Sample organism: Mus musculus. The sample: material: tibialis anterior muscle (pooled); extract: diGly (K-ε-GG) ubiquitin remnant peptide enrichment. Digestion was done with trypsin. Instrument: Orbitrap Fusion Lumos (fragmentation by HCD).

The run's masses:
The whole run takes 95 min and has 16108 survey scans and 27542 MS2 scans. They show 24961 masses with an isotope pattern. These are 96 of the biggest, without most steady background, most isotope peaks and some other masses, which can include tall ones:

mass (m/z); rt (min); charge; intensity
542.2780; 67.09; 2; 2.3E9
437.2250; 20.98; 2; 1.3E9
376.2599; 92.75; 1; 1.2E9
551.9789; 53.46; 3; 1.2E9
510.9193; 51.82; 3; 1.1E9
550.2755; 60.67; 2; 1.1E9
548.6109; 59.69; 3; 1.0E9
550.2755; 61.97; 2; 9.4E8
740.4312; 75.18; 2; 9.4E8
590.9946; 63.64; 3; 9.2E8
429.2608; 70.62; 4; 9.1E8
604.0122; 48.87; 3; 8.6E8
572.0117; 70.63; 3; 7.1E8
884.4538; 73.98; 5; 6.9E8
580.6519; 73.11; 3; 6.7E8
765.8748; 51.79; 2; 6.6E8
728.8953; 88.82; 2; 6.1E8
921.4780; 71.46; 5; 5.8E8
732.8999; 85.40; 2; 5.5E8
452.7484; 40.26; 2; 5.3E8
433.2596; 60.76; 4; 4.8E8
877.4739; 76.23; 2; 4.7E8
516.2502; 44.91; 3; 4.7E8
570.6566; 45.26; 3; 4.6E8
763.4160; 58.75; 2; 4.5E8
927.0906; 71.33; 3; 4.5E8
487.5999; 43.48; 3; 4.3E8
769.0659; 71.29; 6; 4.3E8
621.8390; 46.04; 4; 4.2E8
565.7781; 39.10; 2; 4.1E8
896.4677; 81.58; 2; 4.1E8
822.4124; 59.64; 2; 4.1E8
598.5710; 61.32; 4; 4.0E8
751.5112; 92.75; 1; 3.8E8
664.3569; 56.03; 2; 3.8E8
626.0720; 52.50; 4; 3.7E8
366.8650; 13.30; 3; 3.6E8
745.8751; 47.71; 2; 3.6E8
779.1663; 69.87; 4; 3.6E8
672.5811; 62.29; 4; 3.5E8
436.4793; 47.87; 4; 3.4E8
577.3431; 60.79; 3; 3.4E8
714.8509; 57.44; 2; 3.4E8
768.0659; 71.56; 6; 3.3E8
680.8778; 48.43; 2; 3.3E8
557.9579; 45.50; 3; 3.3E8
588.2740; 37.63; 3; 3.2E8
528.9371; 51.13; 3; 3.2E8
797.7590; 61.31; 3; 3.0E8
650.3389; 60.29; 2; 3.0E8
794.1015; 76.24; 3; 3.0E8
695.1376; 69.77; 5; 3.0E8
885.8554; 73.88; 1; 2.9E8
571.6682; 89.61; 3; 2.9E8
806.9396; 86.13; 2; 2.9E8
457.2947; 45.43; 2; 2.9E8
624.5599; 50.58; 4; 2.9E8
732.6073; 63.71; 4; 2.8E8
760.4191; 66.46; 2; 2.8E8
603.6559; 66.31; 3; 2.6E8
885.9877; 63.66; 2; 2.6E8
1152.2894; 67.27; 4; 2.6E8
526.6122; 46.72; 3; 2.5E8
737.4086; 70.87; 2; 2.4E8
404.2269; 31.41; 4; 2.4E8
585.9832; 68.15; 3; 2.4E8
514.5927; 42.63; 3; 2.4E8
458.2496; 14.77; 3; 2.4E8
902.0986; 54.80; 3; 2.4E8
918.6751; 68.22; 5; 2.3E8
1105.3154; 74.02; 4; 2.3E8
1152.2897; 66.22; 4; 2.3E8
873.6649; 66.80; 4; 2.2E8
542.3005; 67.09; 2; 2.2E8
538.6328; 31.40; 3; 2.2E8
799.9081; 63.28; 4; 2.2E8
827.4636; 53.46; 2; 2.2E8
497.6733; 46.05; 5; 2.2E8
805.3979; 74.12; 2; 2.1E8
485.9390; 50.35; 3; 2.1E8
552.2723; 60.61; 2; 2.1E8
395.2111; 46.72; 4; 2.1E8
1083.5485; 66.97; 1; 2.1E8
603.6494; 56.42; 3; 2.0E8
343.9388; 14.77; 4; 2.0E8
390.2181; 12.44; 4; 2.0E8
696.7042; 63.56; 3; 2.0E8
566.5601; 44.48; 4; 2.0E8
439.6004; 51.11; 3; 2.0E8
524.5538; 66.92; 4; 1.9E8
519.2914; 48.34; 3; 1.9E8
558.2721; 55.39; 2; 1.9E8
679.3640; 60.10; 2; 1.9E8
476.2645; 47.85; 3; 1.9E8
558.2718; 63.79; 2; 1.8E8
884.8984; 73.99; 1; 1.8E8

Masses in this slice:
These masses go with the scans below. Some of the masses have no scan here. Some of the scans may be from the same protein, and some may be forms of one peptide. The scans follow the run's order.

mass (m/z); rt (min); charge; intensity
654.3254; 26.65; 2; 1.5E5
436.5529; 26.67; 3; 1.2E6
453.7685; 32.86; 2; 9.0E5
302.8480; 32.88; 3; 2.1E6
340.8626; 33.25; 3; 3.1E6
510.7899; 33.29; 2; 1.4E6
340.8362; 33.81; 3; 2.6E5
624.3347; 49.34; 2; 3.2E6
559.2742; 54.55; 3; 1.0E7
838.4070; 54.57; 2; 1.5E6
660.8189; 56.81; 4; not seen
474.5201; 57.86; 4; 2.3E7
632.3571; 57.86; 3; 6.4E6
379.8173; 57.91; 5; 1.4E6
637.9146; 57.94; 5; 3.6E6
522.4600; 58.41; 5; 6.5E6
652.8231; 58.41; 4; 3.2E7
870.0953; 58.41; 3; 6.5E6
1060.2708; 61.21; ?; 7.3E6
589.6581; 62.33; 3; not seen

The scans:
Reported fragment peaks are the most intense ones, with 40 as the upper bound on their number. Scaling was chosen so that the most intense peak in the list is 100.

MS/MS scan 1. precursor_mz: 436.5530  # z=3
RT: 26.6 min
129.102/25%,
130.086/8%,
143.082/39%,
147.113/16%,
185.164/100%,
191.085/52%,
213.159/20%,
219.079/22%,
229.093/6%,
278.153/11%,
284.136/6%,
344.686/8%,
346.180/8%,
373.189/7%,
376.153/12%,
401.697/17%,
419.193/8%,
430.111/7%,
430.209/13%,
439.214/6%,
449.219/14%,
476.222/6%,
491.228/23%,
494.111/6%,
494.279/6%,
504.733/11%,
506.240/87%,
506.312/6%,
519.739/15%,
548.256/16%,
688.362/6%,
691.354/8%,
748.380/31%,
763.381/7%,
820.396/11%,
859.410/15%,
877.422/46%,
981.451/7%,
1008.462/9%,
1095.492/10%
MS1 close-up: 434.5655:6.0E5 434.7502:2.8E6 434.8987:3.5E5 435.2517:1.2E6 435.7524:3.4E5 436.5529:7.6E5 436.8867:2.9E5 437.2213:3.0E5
Peptide: VISMEK(gg)GGNMK
Estimated probability: 0.99
Fragment matches: {"y1-H2O": 129.102, "y1-NH3": 130.086, "y1": 147.113, "a2": 185.164, "internal SM-CO": 191.085, "b2": 213.159, "internal SM": 219.079, "internal GGN": 229.093, "y2": 278.153, "y7-H2O++": 430.209, "y7++": 439.214, "y4": 449.219, "y8++": 504.733, "y5": 506.240, "y9++": 548.256, "y6": 748.380, "y7-H2O": 859.410, "y7": 877.422, "y8": 1008.462, "y9": 1095.492}

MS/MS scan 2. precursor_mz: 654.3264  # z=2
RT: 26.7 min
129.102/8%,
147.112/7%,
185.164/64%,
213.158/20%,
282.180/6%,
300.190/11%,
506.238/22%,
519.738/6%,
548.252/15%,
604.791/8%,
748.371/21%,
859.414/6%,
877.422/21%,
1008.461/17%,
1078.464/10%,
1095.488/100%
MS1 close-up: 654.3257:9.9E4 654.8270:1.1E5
The same neutral mass as scan 1, in a different charge state and at about the same time. The peaks in common include scan 1's b2, y1, y5, y6, y7, y8, y9 and y9++.
Peptide: VISMEK(gg)GGNMK
Estimated probability: 0.99
Fragment matches: {"y1-H2O": 129.102, "y1": 147.112, "a2": 185.164, "b2": 213.158, "b3-H2O": 282.180, "b3": 300.190, "y5": 506.238, "y9++": 548.252, "y10++": 604.791, "y6": 748.371, "y7-H2O": 859.414, "y7": 877.422, "y8": 1008.461, "y9-NH3": 1078.464, "y9": 1095.488}

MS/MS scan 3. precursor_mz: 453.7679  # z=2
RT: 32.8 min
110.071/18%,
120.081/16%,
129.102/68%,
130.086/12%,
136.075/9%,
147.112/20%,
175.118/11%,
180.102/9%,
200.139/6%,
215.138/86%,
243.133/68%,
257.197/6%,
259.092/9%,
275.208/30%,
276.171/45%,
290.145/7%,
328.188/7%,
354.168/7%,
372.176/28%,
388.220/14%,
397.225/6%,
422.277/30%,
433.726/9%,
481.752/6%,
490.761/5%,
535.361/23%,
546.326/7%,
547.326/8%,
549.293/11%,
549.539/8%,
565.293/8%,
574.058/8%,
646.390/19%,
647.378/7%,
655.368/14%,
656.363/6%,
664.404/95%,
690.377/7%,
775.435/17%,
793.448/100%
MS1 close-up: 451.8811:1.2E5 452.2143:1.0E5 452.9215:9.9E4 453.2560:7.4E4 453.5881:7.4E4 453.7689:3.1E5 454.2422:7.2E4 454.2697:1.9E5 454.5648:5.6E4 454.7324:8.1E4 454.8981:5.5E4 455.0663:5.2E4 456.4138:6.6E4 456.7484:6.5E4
Peptide: IEEIFKK
Estimated probability: 0.99
Fragment matches: {"imm. F": 120.081, "y1-H2O": 129.102, "y1-NH3": 130.086, "y1": 147.112, "a2": 215.138, "b2": 243.133, "y2-H2O": 257.197, "internal EE": 259.092, "y2": 275.208, "internal FK": 276.171, "b3-H2O": 354.168, "b3": 372.176, "y6-H2O++": 388.220, "y6++": 397.225, "y3": 422.277, "y4": 535.361, "y5-H2O": 646.390, "y5-NH3": 647.378, "y5": 664.404, "y6-H2O": 775.435, "y6": 793.448}

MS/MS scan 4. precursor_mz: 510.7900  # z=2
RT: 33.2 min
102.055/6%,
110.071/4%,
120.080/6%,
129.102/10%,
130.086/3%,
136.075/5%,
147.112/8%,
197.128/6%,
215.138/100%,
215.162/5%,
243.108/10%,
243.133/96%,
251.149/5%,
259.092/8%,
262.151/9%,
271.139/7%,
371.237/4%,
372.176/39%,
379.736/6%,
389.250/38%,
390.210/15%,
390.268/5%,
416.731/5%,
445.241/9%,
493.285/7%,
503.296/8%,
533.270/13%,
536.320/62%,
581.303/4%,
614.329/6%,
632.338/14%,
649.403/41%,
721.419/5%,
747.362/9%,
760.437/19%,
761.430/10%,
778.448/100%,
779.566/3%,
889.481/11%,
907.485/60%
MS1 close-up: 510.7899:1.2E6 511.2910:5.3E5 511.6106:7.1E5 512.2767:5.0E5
Relative to scan 3, this peptide measures about 114.04 Da heavier. The peaks in common include scan 3's b2, b3 and y1. Shifted by that mass: that scan's y2 to 389.250, y3 to 536.320, y4 to 649.403, y5 to 778.448, y6 to 907.485.
Peptide: IEEIFK(gg)K
Estimated probability: 0.99
Fragment matches: {"imm. E": 102.055, "imm. F": 120.080, "y1-H2O": 129.102, "y1-NH3": 130.086, "y1": 147.112, "a2": 215.138, "b2": 243.133, "internal EE": 259.092, "y2-H2O": 371.237, "b3": 372.176, "y2": 389.250, "internal FK(gg)": 390.210, "y6-H2O++": 445.241, "internal IFK(gg)": 503.296, "y3": 536.320, "internal EIFK(gg)": 632.338, "y4": 649.403, "y5-H2O": 760.437, "y5": 778.448, "y6-H2O": 889.481, "y6": 907.485}

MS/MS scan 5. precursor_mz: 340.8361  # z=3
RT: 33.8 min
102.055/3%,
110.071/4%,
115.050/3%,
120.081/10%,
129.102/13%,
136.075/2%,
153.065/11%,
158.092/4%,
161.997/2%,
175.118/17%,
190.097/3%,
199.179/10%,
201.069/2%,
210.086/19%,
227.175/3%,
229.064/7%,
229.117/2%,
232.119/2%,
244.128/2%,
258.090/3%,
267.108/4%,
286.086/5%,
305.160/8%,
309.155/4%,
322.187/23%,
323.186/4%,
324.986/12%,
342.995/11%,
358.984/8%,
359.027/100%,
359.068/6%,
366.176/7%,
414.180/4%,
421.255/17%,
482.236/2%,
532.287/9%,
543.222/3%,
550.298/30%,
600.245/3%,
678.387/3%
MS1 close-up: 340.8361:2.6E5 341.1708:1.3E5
Peptide: GGN(-nh3)MKEVFR
Estimated probability: 0.70
Fragment matches: {"imm. E": 102.055, "b2": 115.050, "imm. F": 120.081, "y1-NH3": 158.092, "y1": 175.118, "internal GN(-nh3)M": 286.086, "y2-NH3": 305.160, "y2": 322.187, "internal GN(-nh3)MK": 414.180, "y3": 421.255, "y8++": 482.236, "y4-H2O": 532.287, "y4": 550.298, "b6": 600.245, "y5": 678.387}

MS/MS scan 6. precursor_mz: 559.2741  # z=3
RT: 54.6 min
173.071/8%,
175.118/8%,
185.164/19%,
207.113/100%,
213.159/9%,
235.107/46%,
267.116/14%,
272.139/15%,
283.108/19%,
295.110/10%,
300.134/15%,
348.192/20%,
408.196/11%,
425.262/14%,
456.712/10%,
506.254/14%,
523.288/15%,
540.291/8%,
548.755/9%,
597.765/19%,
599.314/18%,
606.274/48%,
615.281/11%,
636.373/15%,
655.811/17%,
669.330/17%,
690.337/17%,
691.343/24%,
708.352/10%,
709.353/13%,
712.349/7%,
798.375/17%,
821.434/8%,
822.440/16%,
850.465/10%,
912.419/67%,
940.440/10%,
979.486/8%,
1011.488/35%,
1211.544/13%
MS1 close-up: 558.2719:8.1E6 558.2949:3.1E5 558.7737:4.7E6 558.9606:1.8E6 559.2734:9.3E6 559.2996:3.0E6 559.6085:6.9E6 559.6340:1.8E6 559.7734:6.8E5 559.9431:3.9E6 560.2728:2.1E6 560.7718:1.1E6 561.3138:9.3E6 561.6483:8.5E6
Peptide: SFLVW(diox)VNEEDHLR
Estimated probability: 0.90
Fragment matches: {"y1": 175.118, "internal LV-CO": 185.164, "a2": 207.113, "internal LV": 213.159, "b2": 235.107, "b3": 348.192, "y3": 425.262, "y7++": 456.712, "y4": 540.291, "y9-H2O++": 606.274, "y9++": 615.281, "y10-H2O++": 655.811, "y5": 669.330, "y11-H2O++": 712.349, "y6": 798.375, "y7": 912.419, "y8": 1011.488, "y9-H2O": 1211.544}

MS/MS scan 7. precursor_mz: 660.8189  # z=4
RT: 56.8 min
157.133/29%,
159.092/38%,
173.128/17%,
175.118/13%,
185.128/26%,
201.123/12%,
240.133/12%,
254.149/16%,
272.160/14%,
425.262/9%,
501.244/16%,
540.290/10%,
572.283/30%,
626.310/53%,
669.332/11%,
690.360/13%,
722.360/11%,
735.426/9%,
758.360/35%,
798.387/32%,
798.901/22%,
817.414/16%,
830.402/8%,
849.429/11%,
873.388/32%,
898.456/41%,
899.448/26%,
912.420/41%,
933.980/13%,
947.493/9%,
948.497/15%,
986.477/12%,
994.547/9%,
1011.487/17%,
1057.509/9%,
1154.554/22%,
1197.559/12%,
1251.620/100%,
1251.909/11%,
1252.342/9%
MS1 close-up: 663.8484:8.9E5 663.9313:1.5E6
Peptide: GIW(diox)HNDNKSFLVWVNEEDHLR
Estimated probability: 0.30
Fragment matches: {"imm. W": 159.092, "y1": 175.118, "y3": 425.262, "y4": 540.290, "y5": 669.332, "b12++": 722.360, "y6": 798.387, "y7": 912.420, "b16++": 986.477, "y8": 1011.487, "y9": 1197.559}

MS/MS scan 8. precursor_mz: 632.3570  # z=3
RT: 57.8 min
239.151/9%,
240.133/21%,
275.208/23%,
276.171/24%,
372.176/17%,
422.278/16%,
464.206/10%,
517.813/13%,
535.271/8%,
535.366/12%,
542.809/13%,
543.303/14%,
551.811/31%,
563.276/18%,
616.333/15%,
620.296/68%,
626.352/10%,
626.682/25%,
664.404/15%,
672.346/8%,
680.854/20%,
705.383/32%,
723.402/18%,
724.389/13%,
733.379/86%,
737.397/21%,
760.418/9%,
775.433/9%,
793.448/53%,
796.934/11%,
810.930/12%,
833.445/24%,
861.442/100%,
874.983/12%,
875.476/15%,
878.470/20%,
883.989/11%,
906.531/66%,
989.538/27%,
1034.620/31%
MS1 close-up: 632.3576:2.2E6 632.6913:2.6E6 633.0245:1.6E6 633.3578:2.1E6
Relative to scan 3, this peptide measures about 988.53 Da heavier. Recurring here: that scan's y2, y3, y4, y5 and y6.
Peptide: RFC(cam)VGLQKIEEIFKK
Estimated probability: 0.99
Fragment matches: {"y2": 275.208, "internal FK": 276.171, "internal IEE": 372.176, "y3": 422.278, "b3": 464.206, "y8++": 517.813, "y4": 535.366, "b9-H2O++": 542.809, "b9-NH3++": 543.303, "b9++": 551.811, "b4": 563.276, "b10++": 616.333, "b5": 620.296, "prec-H2O+++": 626.352, "prec-NH3+++": 626.682, "y5": 664.404, "b11-NH3++": 672.346, "b11++": 680.854, "a6": 705.383, "b6": 733.379, "b12++": 737.397, "y6-H2O": 775.433, "y6": 793.448, "b13++": 810.930, "a7": 833.445, "b7": 861.442, "b14++": 874.983, "y7": 906.531, "b8": 989.538, "y8": 1034.620}

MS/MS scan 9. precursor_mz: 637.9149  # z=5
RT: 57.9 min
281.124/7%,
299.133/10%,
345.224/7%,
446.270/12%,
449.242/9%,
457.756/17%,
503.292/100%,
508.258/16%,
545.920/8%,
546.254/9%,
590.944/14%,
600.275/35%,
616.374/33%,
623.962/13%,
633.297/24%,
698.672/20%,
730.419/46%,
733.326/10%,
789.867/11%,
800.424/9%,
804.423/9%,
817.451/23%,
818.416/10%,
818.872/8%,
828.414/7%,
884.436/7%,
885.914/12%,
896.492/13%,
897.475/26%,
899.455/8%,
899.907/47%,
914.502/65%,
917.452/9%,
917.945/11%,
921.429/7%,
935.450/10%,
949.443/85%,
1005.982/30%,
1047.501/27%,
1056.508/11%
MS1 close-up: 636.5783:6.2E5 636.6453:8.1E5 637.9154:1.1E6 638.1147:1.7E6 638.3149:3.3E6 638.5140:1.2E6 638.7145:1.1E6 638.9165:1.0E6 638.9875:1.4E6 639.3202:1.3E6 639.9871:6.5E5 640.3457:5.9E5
Peptide: K(gg)AGHPFM(ox)WNEHLGYVLTC(cam)PSNLGTGLR
Estimated probability: 0.99
Fragment matches: {"internal PSN-H2O": 281.124, "internal PSN": 299.133, "y3": 345.224, "y4": 446.270, "y9-NH3++": 449.242, "y9++": 457.756, "y5": 503.292, "b4": 508.258, "b13+++": 545.920, "b13+++ isotope": 546.254, "b9++": 600.275, "y6": 616.374, "b15+++": 633.297, "y7": 730.419, "b11++": 733.326, "b12++": 789.867, "y8-NH3": 800.424, "y8": 817.451, "y9-H2O": 896.492, "y9-NH3": 897.475, "b14++": 899.907, "y9": 914.502, "b15++": 949.443, "b16++": 1005.982, "b17-H2O++": 1047.501, "b17++": 1056.508}

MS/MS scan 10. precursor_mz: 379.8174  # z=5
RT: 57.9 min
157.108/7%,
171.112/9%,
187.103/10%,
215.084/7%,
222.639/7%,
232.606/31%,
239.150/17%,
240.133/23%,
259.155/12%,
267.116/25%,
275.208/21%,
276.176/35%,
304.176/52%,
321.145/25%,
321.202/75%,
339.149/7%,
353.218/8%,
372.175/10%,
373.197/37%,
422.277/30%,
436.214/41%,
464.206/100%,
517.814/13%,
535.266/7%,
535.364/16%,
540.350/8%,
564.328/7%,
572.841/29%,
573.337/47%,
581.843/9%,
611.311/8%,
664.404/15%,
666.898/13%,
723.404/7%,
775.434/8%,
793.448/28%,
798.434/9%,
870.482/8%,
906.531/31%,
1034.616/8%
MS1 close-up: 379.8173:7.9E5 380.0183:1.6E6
The same neutral mass as scan 8, at another charge and at about the same time. The peaks in common include scan 8's y2, y3, y4, y5, y6, y7, y8 and y8++.
Peptide: RFC(cam)VGLQKIEEIFKK
Estimated probability: 0.99
Fragment matches: {"internal GL": 171.112, "b3++": 232.606, "y2": 275.208, "b2": 304.176, "internal IEE": 372.175, "y3": 422.277, "a3": 436.214, "b3": 464.206, "y8++": 517.814, "y4": 535.364, "y9-H2O++": 572.841, "y9-NH3++": 573.337, "y9++": 581.843, "y5": 664.404, "y11++": 666.898, "y6-H2O": 775.434, "y6": 793.448, "y7": 906.531, "y8": 1034.616}

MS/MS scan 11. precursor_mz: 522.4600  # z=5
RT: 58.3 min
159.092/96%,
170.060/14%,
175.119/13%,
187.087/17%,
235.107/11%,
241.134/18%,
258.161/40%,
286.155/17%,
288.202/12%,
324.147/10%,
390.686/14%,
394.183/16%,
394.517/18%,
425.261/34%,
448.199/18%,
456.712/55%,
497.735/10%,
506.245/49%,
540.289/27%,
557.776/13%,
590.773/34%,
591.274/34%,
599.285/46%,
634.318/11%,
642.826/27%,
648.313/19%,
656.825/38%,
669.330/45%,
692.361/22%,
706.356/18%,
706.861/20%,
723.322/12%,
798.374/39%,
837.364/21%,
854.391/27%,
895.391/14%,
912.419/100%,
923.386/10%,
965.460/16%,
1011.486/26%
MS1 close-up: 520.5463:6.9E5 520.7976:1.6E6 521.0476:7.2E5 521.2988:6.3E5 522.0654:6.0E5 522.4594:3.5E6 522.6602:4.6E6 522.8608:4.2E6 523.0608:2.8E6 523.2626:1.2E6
Relative to scan 6, the neutral mass is about 932.46 Da heavier. The peaks in common include that scan's y1, y3, y4, y5, y6, y7, y7++ and y8.
Peptide: GIWHNDNKSFLVWVNEEDHLR
Estimated probability: 0.99
Fragment matches: {"imm. W": 159.092, "y1": 175.119, "internal SF": 235.107, "internal VW-CO": 258.161, "internal VW": 286.155, "y2": 288.202, "internal WH": 324.147, "y6-H2O++": 390.686, "y3": 425.261, "y7-NH3++": 448.199, "y7++": 456.712, "y8-NH3++": 497.735, "y8++": 506.245, "y4": 540.289, "y9-NH3++": 590.773, "y9-NH3++ isotope": 591.274, "y9++": 599.285, "b11-NH3++": 648.313, "b11++": 656.825, "y5": 669.330, "b12++": 706.356, "b12++ isotope": 706.861, "b6": 723.322, "y6": 798.374, "b7": 837.364, "y7-NH3": 895.391, "y7": 912.419, "b8": 965.460, "y8": 1011.486}

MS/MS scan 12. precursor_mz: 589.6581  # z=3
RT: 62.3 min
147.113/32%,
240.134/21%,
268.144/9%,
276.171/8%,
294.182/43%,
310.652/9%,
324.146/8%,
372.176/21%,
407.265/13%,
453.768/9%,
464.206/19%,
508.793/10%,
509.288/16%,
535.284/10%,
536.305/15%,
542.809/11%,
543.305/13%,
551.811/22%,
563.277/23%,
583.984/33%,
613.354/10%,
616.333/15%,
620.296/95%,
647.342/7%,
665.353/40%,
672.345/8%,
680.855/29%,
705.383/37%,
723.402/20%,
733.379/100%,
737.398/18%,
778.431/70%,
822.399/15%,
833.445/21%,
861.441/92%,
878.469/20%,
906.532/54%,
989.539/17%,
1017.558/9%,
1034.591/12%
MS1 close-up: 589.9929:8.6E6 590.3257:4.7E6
Compared with scan 8, the neutral mass is about 128.10 Da lighter. Shared peaks include that scan's b5, b6, b7, b8, b9++, b10++, b11++ and b12++. Moved by the same mass: that scan's y2 to 147.113 (y1 here), y3 to 294.182 (y2 here), y4 to 407.265 (y3 here), y5 to 536.305 (y4 here), y6 to 665.353 (y5 here).
Peptide: RFC(cam)VGLQKIEEIFK
Estimated probability: 0.99
Fragment matches: {"y1": 147.113, "y2-H2O": 276.171, "y2": 294.182, "b5++": 310.652, "internal IEE": 372.176, "y3": 407.265, "y7++": 453.768, "b3": 464.206, "y8-H2O++": 508.793, "y8-NH3++": 509.288, "a4": 535.284, "y4": 536.305, "b9-H2O++": 542.809, "b9-NH3++": 543.305, "b9++": 551.811, "b4": 563.277, "prec-NH3+++": 583.984, "b10++": 616.333, "b5": 620.296, "y5-H2O": 647.342, "y5": 665.353, "b11-NH3++": 672.345, "b11++": 680.855, "a6": 705.383, "y12-H2O++": 723.402, "b6": 733.379, "b12++": 737.398, "y6": 778.431, "a7": 833.445, "b7": 861.441, "y7": 906.532, "b8": 989.539, "y8-NH3": 1017.558, "y8": 1034.591}

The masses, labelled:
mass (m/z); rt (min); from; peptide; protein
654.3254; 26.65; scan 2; VISMEK(gg)GGNMK; Ckm (or a close relative)
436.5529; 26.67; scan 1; VISMEK(gg)GGNMK; Ckm (or a close relative)
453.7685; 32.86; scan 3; IEEIFKK; Ckm
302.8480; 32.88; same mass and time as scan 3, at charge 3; IEEIFKK; Ckm
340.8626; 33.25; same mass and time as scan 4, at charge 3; IEEIFK(gg)K; Ckm
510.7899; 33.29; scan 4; IEEIFK(gg)K; Ckm
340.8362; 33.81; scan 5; GGN(-nh3)MKEVFR (uncertain); Ckm, if the peptide is right
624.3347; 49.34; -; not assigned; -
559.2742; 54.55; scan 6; SFLVW(diox)VNEEDHLR; Ckm
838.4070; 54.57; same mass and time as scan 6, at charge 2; SFLVW(diox)VNEEDHLR; Ckm
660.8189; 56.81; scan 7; GIW(diox)HNDNKSFLVWVNEEDHLR (only a guess); Ckm, if the peptide is right
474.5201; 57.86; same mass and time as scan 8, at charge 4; RFC(cam)VGLQKIEEIFKK; Ckm
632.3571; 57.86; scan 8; RFC(cam)VGLQKIEEIFKK; Ckm
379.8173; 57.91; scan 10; RFC(cam)VGLQKIEEIFKK; Ckm
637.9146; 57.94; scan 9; K(gg)AGHPFM(ox)WNEHLGYVLTC(cam)PSNLGTGLR; Ckm
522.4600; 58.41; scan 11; GIWHNDNKSFLVWVNEEDHLR; Ckm
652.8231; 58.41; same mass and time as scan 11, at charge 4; GIWHNDNKSFLVWVNEEDHLR; Ckm
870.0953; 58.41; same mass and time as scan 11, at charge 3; GIWHNDNKSFLVWVNEEDHLR; Ckm
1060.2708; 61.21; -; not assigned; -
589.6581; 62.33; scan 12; RFC(cam)VGLQKIEEIFK; Ckm

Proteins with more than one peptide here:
- Scans 1, 2, 3, 4, 6, 8, 9, 10, 11 and 12: 7 peptides of Creatine kinase M-type (Ckm, P07310). These scans cover residues 216-247 and 252-292 of its 381 residues. 1 of the peptides could also come from a close relative. Scans 5 and 7 may belong here too.